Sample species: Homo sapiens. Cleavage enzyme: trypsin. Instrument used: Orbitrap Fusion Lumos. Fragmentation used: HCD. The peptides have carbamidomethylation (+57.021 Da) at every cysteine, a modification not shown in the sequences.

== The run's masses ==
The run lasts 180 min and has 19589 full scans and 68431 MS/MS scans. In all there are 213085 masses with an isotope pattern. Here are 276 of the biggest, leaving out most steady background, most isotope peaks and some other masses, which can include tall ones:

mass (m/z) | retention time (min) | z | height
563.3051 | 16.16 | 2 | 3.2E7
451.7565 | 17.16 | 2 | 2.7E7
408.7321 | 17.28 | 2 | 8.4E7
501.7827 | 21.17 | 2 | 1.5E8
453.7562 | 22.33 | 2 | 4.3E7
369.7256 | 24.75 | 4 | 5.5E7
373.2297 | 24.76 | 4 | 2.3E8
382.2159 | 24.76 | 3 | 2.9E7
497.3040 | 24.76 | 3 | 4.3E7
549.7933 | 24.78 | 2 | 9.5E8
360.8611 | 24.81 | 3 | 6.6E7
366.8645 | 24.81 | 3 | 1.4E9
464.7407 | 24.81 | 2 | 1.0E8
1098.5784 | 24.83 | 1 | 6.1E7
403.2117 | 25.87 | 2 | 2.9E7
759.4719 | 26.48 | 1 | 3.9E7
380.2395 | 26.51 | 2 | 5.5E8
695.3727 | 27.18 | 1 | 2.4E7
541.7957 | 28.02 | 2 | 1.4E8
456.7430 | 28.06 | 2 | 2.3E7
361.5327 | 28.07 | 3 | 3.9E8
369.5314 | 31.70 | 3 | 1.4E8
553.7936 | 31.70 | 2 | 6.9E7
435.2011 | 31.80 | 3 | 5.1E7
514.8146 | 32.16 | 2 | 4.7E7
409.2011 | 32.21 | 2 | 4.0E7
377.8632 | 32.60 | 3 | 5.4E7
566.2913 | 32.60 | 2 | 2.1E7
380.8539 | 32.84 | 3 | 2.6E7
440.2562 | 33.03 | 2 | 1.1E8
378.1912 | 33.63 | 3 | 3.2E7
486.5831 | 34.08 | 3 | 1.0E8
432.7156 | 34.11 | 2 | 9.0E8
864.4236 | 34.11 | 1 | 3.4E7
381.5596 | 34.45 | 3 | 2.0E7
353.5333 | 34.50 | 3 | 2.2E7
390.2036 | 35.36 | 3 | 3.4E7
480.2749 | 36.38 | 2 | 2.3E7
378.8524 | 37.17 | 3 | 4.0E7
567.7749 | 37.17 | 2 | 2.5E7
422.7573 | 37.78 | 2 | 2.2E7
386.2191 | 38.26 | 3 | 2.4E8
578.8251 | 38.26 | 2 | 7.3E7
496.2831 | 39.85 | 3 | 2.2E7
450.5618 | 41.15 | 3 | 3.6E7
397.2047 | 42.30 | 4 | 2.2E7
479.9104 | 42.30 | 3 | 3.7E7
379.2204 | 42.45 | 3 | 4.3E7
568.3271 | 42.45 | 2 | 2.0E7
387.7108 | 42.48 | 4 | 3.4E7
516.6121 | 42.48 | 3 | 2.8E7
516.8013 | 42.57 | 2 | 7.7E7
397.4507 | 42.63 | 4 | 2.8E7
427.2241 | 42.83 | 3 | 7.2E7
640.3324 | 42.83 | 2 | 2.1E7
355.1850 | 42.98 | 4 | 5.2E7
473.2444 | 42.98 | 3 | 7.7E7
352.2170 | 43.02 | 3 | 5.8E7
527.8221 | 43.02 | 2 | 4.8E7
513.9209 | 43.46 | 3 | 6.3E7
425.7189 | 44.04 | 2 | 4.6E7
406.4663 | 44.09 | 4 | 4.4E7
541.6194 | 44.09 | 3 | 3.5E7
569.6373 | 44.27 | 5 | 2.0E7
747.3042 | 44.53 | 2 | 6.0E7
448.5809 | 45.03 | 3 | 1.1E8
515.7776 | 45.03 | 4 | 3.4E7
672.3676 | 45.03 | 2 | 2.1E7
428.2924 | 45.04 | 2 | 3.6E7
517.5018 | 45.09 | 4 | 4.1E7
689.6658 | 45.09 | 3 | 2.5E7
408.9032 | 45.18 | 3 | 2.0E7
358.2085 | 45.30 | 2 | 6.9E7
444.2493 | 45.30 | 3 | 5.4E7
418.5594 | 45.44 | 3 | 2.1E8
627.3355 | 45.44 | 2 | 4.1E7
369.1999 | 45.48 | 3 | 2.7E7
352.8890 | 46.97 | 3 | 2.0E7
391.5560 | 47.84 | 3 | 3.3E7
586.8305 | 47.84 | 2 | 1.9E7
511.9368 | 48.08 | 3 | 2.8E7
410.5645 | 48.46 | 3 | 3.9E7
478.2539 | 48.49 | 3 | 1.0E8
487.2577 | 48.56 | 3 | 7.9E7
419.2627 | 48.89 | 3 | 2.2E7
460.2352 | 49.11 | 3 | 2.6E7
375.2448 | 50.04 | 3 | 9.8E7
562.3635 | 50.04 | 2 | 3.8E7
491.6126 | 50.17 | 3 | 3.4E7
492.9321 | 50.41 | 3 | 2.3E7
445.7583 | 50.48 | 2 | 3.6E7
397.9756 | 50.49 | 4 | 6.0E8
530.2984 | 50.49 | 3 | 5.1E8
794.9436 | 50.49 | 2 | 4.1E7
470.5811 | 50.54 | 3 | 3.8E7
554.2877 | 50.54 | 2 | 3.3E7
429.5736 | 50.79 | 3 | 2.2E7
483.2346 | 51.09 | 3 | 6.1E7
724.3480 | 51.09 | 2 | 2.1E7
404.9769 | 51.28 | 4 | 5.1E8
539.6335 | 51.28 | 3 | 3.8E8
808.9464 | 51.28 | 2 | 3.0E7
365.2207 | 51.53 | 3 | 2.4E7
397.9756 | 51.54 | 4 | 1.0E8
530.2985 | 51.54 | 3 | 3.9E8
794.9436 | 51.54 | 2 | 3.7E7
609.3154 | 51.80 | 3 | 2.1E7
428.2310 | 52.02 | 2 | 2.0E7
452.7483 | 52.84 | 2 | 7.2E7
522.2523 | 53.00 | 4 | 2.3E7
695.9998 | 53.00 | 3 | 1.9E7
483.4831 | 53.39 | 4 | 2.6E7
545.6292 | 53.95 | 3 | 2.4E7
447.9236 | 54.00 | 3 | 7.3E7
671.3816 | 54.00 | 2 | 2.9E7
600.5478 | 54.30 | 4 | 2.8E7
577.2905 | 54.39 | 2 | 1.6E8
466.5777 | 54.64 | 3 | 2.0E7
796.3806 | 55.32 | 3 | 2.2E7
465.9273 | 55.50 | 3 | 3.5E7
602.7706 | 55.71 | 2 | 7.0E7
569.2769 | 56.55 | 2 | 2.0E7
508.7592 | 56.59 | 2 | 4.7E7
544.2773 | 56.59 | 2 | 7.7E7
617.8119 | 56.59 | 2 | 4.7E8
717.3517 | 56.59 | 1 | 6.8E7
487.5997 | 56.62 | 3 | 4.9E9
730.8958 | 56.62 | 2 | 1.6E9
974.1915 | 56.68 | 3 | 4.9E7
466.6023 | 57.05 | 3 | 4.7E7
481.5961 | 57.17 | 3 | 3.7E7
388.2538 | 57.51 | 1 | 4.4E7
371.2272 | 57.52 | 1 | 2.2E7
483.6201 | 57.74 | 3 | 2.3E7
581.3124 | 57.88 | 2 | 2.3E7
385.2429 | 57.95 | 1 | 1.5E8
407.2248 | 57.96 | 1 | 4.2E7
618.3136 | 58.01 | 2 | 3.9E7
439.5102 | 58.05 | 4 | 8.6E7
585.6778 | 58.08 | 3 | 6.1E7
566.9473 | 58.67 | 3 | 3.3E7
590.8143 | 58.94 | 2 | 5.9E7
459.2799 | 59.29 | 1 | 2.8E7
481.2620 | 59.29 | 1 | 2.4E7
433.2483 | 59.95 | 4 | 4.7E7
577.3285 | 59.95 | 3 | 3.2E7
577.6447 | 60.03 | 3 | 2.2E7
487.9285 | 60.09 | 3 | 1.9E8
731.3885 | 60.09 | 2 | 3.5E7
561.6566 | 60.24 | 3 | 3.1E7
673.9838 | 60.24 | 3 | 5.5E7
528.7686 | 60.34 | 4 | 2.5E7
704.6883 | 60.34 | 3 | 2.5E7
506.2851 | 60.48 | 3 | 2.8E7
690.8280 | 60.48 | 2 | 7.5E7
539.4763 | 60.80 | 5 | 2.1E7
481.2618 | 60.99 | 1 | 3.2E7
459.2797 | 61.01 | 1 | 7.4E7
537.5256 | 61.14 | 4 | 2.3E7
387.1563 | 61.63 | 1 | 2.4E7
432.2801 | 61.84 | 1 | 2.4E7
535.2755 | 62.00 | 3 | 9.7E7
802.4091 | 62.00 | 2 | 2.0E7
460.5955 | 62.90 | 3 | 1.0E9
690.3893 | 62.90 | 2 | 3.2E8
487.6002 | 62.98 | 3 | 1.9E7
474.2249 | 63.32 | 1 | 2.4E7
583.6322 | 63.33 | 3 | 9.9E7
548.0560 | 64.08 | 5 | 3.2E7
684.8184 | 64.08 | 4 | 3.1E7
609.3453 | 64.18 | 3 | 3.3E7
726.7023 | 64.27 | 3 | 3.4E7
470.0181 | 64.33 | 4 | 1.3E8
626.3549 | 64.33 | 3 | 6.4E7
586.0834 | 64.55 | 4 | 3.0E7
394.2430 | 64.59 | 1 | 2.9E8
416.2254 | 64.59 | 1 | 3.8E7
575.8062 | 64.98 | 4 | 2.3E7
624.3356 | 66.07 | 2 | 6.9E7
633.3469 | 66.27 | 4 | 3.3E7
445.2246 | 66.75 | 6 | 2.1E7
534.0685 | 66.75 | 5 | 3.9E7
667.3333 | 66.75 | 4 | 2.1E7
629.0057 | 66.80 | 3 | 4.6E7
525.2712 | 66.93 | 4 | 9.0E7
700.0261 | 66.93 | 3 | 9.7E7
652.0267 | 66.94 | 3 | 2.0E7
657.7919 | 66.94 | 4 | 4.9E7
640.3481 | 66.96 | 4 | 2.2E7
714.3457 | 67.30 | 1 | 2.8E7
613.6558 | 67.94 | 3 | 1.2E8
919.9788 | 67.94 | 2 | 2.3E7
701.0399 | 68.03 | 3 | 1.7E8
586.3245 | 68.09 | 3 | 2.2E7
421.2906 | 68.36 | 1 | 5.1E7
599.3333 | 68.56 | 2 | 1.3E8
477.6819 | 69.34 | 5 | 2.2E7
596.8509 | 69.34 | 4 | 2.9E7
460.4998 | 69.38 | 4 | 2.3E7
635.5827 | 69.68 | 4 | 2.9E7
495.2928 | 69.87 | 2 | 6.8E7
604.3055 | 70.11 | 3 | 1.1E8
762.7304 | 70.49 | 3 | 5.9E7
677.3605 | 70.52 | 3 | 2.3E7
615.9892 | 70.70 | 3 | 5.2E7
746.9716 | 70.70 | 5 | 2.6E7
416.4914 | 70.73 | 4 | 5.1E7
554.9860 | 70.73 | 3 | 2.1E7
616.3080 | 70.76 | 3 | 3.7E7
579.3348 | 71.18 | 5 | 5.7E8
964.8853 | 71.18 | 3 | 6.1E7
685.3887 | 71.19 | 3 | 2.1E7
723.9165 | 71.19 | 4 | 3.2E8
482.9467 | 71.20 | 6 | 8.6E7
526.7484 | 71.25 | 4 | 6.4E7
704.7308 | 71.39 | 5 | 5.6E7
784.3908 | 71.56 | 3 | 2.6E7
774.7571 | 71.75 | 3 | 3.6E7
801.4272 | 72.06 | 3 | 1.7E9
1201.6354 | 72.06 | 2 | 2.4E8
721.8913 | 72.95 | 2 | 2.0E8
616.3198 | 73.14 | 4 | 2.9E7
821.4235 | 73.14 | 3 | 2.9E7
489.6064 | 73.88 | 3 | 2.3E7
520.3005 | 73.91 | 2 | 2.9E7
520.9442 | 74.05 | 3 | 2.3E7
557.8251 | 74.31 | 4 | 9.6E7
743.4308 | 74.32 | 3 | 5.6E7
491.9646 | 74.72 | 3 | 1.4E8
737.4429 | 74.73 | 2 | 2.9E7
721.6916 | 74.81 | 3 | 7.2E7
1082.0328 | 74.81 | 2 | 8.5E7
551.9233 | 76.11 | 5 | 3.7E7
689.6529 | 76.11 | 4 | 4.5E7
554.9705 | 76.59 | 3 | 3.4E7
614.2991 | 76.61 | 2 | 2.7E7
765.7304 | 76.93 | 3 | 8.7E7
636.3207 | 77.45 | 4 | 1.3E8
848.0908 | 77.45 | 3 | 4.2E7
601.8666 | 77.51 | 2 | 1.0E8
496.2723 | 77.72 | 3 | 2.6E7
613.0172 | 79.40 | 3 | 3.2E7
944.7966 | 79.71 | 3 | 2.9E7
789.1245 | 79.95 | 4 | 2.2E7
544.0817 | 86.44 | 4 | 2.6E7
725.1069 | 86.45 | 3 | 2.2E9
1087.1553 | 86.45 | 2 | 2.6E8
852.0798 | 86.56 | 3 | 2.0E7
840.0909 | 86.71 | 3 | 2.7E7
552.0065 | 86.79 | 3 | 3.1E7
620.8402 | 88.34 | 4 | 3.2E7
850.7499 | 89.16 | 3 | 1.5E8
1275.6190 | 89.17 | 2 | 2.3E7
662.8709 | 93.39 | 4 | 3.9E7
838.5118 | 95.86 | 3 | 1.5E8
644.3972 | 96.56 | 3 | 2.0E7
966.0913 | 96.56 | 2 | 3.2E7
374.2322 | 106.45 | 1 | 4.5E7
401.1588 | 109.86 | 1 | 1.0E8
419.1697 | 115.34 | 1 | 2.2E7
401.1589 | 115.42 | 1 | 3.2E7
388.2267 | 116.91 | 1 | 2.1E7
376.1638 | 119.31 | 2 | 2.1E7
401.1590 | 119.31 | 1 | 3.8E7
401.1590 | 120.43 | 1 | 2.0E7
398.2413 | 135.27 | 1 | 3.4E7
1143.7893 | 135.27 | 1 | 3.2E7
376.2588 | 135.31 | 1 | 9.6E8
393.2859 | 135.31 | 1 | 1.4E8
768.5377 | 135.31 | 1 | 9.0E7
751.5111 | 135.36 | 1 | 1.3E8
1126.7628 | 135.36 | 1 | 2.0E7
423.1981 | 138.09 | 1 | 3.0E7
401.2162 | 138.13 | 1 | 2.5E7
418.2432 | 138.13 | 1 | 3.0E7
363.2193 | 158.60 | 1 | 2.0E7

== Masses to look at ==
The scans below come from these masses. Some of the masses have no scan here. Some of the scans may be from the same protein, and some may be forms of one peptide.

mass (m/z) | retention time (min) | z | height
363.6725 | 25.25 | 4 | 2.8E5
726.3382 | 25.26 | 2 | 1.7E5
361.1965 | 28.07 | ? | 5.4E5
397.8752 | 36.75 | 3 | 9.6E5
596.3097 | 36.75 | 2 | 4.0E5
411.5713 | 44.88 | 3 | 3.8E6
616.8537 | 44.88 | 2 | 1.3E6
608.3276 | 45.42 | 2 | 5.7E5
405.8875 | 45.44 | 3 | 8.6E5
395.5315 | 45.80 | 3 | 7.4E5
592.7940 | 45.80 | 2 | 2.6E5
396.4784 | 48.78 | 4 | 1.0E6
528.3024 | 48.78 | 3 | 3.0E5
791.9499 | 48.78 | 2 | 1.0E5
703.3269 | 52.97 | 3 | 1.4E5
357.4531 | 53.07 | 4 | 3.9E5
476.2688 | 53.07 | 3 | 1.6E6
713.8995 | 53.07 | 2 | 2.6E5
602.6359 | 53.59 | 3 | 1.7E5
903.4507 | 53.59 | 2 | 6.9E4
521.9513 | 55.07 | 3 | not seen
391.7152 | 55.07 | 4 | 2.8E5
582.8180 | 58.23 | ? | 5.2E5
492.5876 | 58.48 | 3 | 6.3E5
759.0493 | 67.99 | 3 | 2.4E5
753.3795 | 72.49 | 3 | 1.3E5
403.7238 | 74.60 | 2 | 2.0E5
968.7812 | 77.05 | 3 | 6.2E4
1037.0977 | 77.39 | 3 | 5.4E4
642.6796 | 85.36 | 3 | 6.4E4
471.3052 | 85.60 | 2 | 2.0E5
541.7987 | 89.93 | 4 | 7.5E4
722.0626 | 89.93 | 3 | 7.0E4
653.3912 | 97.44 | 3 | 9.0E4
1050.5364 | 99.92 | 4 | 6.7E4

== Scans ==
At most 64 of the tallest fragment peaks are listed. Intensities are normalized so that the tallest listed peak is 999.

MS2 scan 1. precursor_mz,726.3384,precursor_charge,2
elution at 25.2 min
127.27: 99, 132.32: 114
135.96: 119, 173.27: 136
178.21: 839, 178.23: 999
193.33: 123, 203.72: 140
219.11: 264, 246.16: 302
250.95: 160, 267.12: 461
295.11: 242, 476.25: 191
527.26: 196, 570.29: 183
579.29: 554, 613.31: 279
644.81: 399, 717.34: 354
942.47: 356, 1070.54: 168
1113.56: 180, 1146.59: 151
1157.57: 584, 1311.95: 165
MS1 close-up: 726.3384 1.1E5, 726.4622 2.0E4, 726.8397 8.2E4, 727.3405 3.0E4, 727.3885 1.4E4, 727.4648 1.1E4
Interpretation: YMSQSK(gg)HTEAR
Match probability: 99%
Assignments: y2 246.16, a2 267.12, b2 295.11, y4 476.25, y8-NH3 2+ 527.26, y9-H2O 2+ 570.29, y9 2+ 579.29, y5 613.31, y10 2+ 644.81, precursor-H2O 2+ 717.34, y7 942.47, y8 1070.54, y9 1157.57

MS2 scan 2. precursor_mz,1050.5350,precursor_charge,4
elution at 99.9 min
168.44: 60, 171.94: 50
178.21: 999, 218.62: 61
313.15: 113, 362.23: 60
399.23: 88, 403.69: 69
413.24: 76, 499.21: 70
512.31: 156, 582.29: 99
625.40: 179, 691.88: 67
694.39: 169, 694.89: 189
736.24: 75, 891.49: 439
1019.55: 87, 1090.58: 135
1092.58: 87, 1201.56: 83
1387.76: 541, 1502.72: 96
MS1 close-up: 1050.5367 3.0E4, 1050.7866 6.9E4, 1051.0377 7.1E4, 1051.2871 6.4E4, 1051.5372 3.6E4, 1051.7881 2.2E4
Interpretation: IDLAVLLGK(gg)TPSTMENDSSNLDPSQAPSLAQPLVFSNSK
Match probability: 60%
Assignments: internal PSQ 313.15, internal DLAV 399.23, b4 413.24, b5 512.31, y5 582.29, b6 625.40, y13 2+ 694.39, y13 2+ isotope 694.89, y8 891.49, y9 1019.55, y10 1090.58, y13 1387.76

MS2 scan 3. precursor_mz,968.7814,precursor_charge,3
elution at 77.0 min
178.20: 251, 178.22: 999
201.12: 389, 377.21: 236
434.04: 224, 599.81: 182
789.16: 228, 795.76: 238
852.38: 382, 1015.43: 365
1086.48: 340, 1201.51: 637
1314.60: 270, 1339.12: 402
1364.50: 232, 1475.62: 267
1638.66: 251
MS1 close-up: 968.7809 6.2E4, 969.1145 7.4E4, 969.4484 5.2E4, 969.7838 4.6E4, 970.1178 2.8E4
Interpretation: VEPEVK(gg)DSLGVYCIDAYNETMTEK
Match probability: 90%
Assignments: a2 201.12, y3 377.21, y7 852.38, y8 1015.43, y9 1086.48, y10 1201.51, y11 1314.60

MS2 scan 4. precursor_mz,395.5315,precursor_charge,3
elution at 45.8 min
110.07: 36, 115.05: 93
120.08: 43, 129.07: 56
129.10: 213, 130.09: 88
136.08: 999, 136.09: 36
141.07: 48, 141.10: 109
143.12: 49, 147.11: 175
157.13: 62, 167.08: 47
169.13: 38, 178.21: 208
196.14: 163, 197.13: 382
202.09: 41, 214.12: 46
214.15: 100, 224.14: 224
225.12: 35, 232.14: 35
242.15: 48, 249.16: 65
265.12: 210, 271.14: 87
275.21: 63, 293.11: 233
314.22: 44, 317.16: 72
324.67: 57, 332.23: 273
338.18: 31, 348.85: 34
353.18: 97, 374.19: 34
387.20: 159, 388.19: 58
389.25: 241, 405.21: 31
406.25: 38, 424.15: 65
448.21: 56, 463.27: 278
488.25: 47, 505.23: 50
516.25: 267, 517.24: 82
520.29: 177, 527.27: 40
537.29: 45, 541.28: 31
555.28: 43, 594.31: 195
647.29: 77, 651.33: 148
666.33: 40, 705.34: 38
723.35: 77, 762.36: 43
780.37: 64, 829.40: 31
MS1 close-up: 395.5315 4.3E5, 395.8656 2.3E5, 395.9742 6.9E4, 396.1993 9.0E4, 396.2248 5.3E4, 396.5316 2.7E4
Interpretation: QLYEMMK(gg)K
Match probability: 99%
Assignments: y1-H2O 129.10, y1-NH3 130.09, Imm-Y 136.08, y1 147.11, a2 214.15, b2-H2O 224.14, b2-NH3 225.12, b2 242.15, internal YE-CO 265.12, internal YE 293.11, internal MK(gg) 374.19, b3-H2O 387.20, b3-NH3 388.19, y2 389.25, b3 405.21, internal YEM 424.15, internal MMK(gg) 505.23, b4-H2O 516.25, y3 520.29, b5-H2O 647.29, y4 651.33, y5-H2O 762.36, y5 780.37

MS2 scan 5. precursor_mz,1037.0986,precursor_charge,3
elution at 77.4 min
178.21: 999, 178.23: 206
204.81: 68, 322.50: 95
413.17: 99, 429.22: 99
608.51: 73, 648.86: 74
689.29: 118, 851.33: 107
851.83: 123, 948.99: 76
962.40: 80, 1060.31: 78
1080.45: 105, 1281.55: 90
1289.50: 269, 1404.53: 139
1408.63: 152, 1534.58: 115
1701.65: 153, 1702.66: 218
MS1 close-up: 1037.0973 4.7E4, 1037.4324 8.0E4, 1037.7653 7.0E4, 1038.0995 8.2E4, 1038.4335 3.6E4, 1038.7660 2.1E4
Interpretation: MEK(gg)GEPYMSIQPAEDPDDYDDGFSMK
Match probability: 60%
Assignments: internal PAED 413.17, b5 689.29, y15 2+ 851.33, y15 2+ isotope 851.83, y8 962.40, b8 1080.45, y11 1289.50, y12 1404.53, b11 1408.63, y15 1701.65, y15 isotope 1702.66

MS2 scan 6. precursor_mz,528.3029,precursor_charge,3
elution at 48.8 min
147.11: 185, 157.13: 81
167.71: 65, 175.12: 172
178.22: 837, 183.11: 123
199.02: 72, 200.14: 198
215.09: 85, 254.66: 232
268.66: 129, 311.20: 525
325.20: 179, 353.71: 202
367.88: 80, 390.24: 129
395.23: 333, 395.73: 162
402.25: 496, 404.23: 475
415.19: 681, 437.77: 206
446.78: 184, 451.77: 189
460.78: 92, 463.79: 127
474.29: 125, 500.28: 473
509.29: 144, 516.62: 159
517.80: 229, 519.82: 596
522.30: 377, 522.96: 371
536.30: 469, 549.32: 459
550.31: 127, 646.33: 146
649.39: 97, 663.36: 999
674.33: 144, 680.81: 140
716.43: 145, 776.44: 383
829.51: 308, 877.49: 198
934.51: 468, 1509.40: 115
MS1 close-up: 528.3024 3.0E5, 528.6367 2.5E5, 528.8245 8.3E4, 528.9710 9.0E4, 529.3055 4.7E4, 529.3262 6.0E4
Interpretation: RK(gg)HLGTLNFGGIR
Match probability: 99%
Assignments: y1 175.12, b3 2+ 268.66, b4 2+ 325.20, b5 2+ 353.71, b6-H2O 2+ 395.23, b6-NH3 2+ 395.73, y4 402.25, b6 2+ 404.23, b7-H2O 2+ 451.77, b7 2+ 460.78, b8 2+ 517.80, precursor-H2O 3+ 522.30, b3 536.30, y5 549.32, internal K(gg)HLG 550.31, y6-NH3 646.33, b4 649.39, y6 663.36, y7 776.44, y8 877.49, y9 934.51

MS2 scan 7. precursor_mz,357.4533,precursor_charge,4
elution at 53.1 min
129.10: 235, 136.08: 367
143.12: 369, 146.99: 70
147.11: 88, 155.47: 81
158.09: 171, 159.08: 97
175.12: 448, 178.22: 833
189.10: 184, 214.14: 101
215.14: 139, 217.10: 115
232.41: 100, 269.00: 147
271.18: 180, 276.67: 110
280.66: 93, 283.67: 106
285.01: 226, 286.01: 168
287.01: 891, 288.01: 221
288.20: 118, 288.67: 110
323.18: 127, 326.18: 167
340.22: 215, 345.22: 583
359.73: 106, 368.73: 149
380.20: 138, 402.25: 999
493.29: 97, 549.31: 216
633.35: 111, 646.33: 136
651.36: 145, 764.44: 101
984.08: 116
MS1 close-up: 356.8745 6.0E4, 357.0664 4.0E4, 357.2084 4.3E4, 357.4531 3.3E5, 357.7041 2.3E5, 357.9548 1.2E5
Relative to scan 6, this peptide measures about 156.10 Da lighter. Shared peaks include scan 6's y1, y4 and y5. Shifted by that mass, divided by the ion's charge: scan 6's b3 to 380.20 (b2 here), b4 to 493.29 (b3 here), b6 2+ to 326.18 (b5 2+ here).
Interpretation: K(gg)HLGTLNFGGIR
Match probability: 99%
Assignments: y1-NH3 158.09, y1 175.12, y2-NH3 271.18, y2 288.20, b5 2+ 326.18, y3 345.22, b2 380.20, y4 402.25, b3 493.29, y5 549.31, b5-H2O 633.35, y6-NH3 646.33, b5 651.36, b6 764.44

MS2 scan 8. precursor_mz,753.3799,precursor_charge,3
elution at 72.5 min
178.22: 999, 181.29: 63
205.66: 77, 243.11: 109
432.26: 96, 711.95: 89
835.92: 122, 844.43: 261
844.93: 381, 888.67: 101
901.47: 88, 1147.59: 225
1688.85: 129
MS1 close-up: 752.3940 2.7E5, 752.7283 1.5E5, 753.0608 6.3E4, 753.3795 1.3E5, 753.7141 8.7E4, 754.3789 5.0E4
Interpretation: NQTNLPTENVDK(gg)MNLWVK
Match probability: 60%
Assignments: b2 243.11, y3 432.26, y13-NH3 2+ 835.92, y13 2+ 844.43, y13 2+ isotope 844.93, y8 1147.59

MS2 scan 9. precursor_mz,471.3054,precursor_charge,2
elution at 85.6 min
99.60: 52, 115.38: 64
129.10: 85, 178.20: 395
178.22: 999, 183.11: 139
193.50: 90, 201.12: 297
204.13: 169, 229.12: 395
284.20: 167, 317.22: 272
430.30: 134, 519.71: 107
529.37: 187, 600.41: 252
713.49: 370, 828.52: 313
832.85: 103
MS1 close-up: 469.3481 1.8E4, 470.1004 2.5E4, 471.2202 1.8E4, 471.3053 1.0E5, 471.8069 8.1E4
Interpretation: IDLAVLLGK
Match probability: 99%
Assignments: y1-H2O 129.10, a2 201.12, y2 204.13, b2 229.12, internal LAV 284.20, y3 317.22, y4 430.30, y5 529.37, y6 600.41, y7 713.49, y8 828.52

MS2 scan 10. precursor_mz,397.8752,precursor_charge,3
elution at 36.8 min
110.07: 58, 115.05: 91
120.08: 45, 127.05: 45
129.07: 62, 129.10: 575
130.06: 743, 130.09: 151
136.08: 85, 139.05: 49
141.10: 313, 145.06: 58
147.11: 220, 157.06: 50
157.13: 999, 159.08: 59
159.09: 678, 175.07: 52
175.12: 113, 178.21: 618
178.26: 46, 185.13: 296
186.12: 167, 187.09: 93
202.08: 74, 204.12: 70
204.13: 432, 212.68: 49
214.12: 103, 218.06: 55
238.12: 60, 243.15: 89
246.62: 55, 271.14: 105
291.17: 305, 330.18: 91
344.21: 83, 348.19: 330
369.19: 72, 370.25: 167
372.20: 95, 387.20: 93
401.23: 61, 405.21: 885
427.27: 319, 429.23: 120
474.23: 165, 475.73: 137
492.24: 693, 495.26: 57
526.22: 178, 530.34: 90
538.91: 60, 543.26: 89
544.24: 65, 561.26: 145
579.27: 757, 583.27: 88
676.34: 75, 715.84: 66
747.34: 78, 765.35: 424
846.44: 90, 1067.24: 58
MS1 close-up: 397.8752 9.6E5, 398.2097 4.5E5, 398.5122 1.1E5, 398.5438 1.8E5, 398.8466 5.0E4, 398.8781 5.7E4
Interpretation: ALK(gg)WSSGGSGK
Match probability: 99%
Assignments: internal GG 115.05, internal SG-H2O 127.05, y1-H2O 129.10, y1-NH3 130.09, internal SG 145.06, y1 147.11, internal SS-H2O 157.06, a2 157.13, Imm-W 159.09, internal SS 175.07, b2 185.13, y2-H2O 186.12, internal SGG 202.08, y2 204.13, y6 2+ 246.62, y3 291.17, y4-H2O 330.18, y4 348.19, y5-H2O 387.20, internal K(gg)W-CO 401.23, y5 405.21, b3 427.27, internal K(gg)W 429.23, y6-H2O 474.23, y6 492.24, y7-H2O 561.26, y7 579.27, y8-H2O 747.34, y8 765.35

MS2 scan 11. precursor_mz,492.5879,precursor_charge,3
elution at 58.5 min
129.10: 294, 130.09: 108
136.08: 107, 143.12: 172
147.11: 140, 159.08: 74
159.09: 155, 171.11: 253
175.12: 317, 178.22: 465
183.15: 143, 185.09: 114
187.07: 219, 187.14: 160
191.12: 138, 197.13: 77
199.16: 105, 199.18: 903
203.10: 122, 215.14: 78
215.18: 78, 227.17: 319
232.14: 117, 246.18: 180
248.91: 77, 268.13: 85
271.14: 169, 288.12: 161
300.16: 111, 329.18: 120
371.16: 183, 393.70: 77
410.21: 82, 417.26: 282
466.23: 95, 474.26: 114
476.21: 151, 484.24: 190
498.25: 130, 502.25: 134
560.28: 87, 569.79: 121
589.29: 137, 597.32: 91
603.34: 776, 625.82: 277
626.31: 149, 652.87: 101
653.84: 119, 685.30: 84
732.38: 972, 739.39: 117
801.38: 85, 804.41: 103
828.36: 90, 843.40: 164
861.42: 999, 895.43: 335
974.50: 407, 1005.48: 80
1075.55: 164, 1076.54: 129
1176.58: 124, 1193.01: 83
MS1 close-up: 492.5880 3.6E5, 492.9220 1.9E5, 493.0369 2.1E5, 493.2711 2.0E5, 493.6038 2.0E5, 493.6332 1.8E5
Interpretation: LGETTLEEWK(gg)R
Match probability: 99%
Assignments: a2 143.12, internal GE-CO 159.08, Imm-W 159.09, b2 171.11, y1 175.12, internal TT-H2O 185.09, internal GE 187.07, internal TL-CO 187.14, internal TL-H2O 197.13, internal TT 203.10, internal TL 215.14, internal GET 288.12, b3 300.16, y2 417.26, b5-H2O 484.24, b5 502.25, b6-H2O 597.32, y3 603.34, y4 732.38, y5-H2O 843.40, y5 861.42, y6 974.50, y7 1075.55

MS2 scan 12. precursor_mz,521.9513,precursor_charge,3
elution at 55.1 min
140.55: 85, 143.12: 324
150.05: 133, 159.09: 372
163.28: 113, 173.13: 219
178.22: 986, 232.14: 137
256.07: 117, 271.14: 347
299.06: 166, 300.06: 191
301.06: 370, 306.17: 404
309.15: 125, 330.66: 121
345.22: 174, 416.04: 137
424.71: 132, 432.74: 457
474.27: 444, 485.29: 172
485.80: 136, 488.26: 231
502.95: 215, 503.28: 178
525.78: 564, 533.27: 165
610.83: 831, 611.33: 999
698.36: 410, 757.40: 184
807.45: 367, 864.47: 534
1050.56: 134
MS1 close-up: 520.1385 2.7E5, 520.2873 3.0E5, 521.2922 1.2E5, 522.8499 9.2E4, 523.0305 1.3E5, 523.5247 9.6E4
Interpretation: TK(gg)GLWGPVHELGR
Match probability: 99%
Assignments: Imm-W 159.09, y2 232.14, y5 2+ 306.17, y3 345.22, y8 2+ 432.74, y4 474.27, y9 2+ 525.78, y11 2+ 610.83, y5 611.33, b6 757.40, y7 807.45, y8 864.47, y9 1050.56

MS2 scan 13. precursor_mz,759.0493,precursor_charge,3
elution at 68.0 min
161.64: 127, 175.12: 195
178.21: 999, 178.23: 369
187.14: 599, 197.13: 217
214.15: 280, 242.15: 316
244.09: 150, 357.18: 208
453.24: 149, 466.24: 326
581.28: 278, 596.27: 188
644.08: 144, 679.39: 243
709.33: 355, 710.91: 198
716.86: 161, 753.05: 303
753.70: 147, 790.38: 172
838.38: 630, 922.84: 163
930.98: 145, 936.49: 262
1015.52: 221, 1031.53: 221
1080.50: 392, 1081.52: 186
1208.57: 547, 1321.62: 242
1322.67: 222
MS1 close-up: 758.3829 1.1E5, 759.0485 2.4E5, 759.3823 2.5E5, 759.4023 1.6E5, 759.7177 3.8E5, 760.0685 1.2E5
Interpretation: QLLDQVEQIQK(gg)EQDYQR
Match probability: 99%
Assignments: y1 175.12, a2 214.15, b2 242.15, internal DQ 244.09, internal LDQ 357.18, b4-NH3 453.24, y3 466.24, y4 581.28, y8-NH3 2+ 596.27, b6-H2O 679.39, y5 709.33, precursor-H2O 3+ 753.05, y6 838.38, b8-H2O 936.49, y7 1080.50, y8 1208.57

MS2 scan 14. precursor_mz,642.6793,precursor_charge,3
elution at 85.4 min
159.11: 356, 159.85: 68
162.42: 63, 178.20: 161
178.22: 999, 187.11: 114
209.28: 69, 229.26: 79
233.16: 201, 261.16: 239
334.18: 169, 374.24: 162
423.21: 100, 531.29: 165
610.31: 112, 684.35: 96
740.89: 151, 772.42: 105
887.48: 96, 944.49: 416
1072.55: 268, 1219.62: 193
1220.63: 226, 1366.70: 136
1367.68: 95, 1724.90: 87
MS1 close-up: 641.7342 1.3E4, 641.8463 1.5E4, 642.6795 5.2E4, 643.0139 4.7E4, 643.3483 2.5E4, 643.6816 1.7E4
Interpretation: SVFIIFFQGDQLK(gg)NR
Match probability: 99%
Assignments: a2 159.11, b2 187.11, internal FI-CO 233.16, internal FI 261.16, b3 334.18, internal FII 374.24, y3 531.29, y9 2+ 610.31, y6 887.48, y7 944.49, y8 1072.55, y9 1219.62, y9 isotope 1220.63, y10 1366.70

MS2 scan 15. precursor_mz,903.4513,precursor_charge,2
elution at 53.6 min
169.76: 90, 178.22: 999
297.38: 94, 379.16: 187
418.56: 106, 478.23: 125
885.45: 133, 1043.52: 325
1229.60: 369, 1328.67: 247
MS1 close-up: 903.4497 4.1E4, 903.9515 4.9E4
Interpretation: TNYVVWGTGK(gg)EGQPR
Match probability: 90%
Assignments: b3 379.16, b4 478.23, y7 885.45, y9 1043.52, y10 1229.60, y11 1328.67

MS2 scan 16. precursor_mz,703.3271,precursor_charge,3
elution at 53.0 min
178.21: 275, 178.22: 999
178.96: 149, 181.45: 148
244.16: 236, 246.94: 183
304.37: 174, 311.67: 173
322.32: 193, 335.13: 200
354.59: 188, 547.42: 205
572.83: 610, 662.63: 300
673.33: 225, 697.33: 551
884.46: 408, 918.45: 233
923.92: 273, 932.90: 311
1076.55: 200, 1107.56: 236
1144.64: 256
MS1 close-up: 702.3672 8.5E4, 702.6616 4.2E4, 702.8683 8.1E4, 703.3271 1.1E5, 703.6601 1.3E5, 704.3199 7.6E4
Interpretation: not identified

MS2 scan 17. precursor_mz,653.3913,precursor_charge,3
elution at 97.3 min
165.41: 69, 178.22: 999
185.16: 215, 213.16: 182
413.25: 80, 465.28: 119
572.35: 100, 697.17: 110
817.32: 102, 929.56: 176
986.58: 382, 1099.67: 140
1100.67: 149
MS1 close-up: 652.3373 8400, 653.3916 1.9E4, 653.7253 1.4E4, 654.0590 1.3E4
Interpretation: VLFTVGK(gg)LGPFLLNAVR
Match probability: 90%
Assignments: a2 185.16, b2 213.16, internal GK(gg)L 413.25, y8 2+ 465.28, y5 572.35, y8 929.56, y9 986.58, y10 1099.67, y10 isotope 1100.67

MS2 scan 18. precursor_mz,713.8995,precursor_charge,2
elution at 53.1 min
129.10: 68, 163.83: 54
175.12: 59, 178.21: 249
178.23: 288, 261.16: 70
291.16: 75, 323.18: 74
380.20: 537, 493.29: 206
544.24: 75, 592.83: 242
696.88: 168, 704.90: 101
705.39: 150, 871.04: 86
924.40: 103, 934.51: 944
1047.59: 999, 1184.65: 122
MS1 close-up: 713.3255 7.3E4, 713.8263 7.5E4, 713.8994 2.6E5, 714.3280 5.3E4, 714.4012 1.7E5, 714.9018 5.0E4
The same neutral mass as scan 7, in a different charge state and at about the same time. Shared peaks include that scan's b2, b3 and y1.
Interpretation: K(gg)HLGTLNFGGIR
Match probability: 90%
Assignments: y1 175.12, b2 380.20, b3 493.29, y11 2+ 592.83, precursor-H2O 2+ 704.90, precursor-NH3 2+ 705.39, y9 934.51, y10 1047.59, y11 1184.65

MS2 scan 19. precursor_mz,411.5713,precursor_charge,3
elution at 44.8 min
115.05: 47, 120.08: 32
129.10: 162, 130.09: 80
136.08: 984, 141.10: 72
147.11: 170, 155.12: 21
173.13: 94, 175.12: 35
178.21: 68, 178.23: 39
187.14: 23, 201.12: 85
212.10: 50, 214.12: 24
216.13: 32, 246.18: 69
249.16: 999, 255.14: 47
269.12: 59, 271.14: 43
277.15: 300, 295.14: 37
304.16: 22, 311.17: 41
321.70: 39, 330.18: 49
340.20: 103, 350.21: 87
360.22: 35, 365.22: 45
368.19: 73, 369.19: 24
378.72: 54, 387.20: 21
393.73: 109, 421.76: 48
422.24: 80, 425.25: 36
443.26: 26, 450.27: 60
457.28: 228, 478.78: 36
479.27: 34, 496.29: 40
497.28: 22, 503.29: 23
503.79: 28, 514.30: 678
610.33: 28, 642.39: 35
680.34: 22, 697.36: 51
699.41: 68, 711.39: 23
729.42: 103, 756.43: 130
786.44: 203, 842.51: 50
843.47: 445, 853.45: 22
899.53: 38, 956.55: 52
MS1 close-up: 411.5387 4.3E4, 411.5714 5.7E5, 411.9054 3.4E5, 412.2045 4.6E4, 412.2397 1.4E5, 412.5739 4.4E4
Interpretation: IYLSK(gg)GPNVK
Match probability: 99%
Assignments: y1-H2O 129.10, y1-NH3 130.09, Imm-Y 136.08, y1 147.11, internal LS-CO 173.13, internal LS 201.12, internal PN 212.10, internal NV 214.12, y2 246.18, a2 249.16, internal GPN 269.12, b2 277.15, internal PNV 311.17, internal SK(gg) 330.18, y3 360.22, internal GPNV 368.19, internal SK(gg)G-H2O 369.19, y6 2+ 378.72, internal SK(gg)G 387.20, y7 2+ 422.24, internal LSK(gg)-H2O 425.25, internal LSK(gg) 443.26, y4 457.28, y8 2+ 478.78, y5 514.30, y6 756.43, y7 843.47, y8 956.55

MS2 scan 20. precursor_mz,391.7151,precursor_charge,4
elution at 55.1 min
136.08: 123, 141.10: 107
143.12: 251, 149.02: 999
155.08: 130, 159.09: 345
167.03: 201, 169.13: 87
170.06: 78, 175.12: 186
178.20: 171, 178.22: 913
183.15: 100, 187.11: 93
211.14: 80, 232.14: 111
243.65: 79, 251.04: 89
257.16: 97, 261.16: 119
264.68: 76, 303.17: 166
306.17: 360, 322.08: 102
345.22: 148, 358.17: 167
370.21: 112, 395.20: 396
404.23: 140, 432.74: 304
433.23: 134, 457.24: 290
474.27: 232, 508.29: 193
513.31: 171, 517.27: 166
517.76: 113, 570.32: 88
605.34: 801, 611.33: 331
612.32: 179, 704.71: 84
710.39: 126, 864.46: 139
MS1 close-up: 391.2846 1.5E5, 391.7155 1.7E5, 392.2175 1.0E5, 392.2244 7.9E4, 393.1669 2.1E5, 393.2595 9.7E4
The same neutral mass as scan 12, in a different charge state and at about the same time. Shared peaks include that scan's y2, y3, y4, y5, y5 2+, y8 and y8 2+.
Interpretation: TK(gg)GLWGPVHELGR
Match probability: 99%
Assignments: Imm-W 159.09, y1 175.12, y2 232.14, y5 2+ 306.17, y3 345.22, y7 2+ 404.23, y8 2+ 432.74, y4-NH3 457.24, y4 474.27, y9-NH3 2+ 517.27, y5 611.33, y6 710.39, y8 864.46

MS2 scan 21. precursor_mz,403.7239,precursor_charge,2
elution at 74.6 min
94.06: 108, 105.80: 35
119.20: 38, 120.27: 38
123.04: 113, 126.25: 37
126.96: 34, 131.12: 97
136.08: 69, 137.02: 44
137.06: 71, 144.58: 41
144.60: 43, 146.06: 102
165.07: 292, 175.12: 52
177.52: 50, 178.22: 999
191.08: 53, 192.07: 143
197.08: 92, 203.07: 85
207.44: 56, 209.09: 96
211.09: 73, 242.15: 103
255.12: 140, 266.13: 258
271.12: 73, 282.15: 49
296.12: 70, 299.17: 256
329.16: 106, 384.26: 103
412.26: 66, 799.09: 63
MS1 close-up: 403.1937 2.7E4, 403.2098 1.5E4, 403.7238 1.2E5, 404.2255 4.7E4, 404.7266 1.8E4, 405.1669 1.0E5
Interpretation: no confident match

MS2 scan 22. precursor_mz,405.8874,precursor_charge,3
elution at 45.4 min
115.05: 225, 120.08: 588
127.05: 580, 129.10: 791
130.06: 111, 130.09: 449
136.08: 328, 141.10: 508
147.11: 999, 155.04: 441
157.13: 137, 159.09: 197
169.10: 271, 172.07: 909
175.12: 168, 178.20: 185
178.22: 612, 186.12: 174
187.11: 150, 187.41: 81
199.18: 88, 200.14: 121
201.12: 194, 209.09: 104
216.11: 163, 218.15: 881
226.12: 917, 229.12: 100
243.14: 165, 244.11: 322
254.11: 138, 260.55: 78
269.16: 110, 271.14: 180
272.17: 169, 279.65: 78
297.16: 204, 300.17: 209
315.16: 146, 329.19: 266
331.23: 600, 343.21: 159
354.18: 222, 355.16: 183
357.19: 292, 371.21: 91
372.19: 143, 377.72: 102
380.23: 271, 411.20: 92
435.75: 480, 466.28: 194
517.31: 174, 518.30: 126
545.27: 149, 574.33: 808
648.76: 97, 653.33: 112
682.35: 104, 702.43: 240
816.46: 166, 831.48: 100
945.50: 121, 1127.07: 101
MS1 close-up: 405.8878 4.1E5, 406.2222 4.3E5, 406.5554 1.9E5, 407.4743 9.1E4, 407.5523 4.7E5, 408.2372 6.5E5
Interpretation: GNVEK(gg)GWLAK
Match probability: 99%
Assignments: y1-H2O 129.10, y1-NH3 130.09, y1 147.11, b2-NH3 155.04, Imm-W 159.09, b2 172.07, y2-H2O 200.14, y2-NH3 201.12, y2 218.15, a3 243.14, b3-NH3 254.11, b3 271.14, y3 331.23, internal GWL 357.19, internal WLA 371.21, y4 517.31, y5 574.33, y6 816.46, y7 945.50

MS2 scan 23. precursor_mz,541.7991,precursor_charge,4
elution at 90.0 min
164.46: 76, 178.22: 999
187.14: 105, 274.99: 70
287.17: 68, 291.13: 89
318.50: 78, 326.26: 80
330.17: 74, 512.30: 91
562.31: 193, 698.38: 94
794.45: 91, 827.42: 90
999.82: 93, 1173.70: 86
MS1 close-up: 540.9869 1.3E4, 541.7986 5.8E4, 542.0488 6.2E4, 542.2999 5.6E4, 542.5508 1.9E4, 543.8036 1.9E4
Interpretation: NK(gg)LDLETLTDILQHQIR
Match probability: 90%
Assignments: y9 2+ 562.31, b5 698.38, y6 794.45, b6 827.42

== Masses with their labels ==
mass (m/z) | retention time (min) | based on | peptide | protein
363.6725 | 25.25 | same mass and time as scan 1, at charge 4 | YMSQSK(gg)HTEAR | GET4
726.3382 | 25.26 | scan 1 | YMSQSK(gg)HTEAR | GET4
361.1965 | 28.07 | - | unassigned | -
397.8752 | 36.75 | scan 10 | ALK(gg)WSSGGSGK | GET4
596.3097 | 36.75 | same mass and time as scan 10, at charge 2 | ALK(gg)WSSGGSGK | GET4
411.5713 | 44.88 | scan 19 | IYLSK(gg)GPNVK | TCAF1
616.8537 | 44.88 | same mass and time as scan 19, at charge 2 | IYLSK(gg)GPNVK | TCAF1
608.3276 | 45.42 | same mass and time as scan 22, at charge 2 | GNVEK(gg)GWLAK | TCAF1
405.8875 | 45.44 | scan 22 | GNVEK(gg)GWLAK | TCAF1
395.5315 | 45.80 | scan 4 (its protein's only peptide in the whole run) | QLYEMMK(gg)K | GK5 (rests on one peptide)
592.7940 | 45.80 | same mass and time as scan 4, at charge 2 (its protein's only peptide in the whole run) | QLYEMMK(gg)K | GK5 (rests on one peptide)
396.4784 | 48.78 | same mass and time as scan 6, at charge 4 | RK(gg)HLGTLNFGGIR | ATP6V0A1
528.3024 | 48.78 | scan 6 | RK(gg)HLGTLNFGGIR | ATP6V0A1
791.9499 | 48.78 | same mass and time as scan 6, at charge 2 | RK(gg)HLGTLNFGGIR | ATP6V0A1
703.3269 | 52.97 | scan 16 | unassigned | -
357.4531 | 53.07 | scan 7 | K(gg)HLGTLNFGGIR | ATP6V0A1
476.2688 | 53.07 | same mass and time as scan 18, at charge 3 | K(gg)HLGTLNFGGIR | ATP6V0A1
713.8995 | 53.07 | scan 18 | K(gg)HLGTLNFGGIR | ATP6V0A1
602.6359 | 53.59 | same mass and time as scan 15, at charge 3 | TNYVVWGTGK(gg)EGQPR | CDC73
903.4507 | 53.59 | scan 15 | TNYVVWGTGK(gg)EGQPR | CDC73
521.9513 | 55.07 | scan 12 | TK(gg)GLWGPVHELGR | TCAF1
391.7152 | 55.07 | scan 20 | TK(gg)GLWGPVHELGR | TCAF1
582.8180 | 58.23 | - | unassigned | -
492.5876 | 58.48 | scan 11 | LGETTLEEWK(gg)R | TCAF1
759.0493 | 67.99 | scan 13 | QLLDQVEQIQK(gg)EQDYQR | TMED4
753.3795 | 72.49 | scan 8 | NQTNLPTENVDK(gg)MNLWVK (uncertain) | TCAF1, if the peptide is right
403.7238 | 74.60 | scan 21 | unassigned | -
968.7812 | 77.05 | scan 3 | VEPEVK(gg)DSLGVYCIDAYNETMTEK | TCAF1
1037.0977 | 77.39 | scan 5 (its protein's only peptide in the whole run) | MEK(gg)GEPYMSIQPAEDPDDYDDGFSMK (uncertain) | SMARCE1, if the peptide is right (rests on one peptide)
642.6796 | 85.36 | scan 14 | SVFIIFFQGDQLK(gg)NR | ATP6V0A1
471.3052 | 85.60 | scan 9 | IDLAVLLGK | UBAP2L
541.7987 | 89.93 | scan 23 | NK(gg)LDLETLTDILQHQIR | NAT1
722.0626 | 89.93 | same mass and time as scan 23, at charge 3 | NK(gg)LDLETLTDILQHQIR | NAT1
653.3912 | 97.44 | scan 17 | VLFTVGK(gg)LGPFLLNAVR | TCAF1
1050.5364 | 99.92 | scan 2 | IDLAVLLGK(gg)TPSTMENDSSNLDPSQAPSLAQPLVFSNSK (uncertain) | UBAP2L, if the peptide is right

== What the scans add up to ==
- Scans 1 and 10: 2 peptides of Golgi to ER traffic protein 4 homolog (GET4, Q7L5D6). These scans cover residues 53-63 and 129-139 of its 327 residues.
- Scans 3, 11, 12, 17, 19, 20 and 22: 6 peptides of TRPM8 channel-associated factor 1 (TCAF1, Q9Y4C2). These scans cover residues 114-137, 275-291, 430-439, 642-652, 749-761 and 813-822 of its 921 residues. Scan 8 may belong here too.
- Scans 6, 7, 14 and 18: 3 peptides of V-type proton ATPase 116 kDa subunit a 1 (ATP6V0A1, Q93050). These scans cover residues 218-232 and 665-677 of its 837 residues.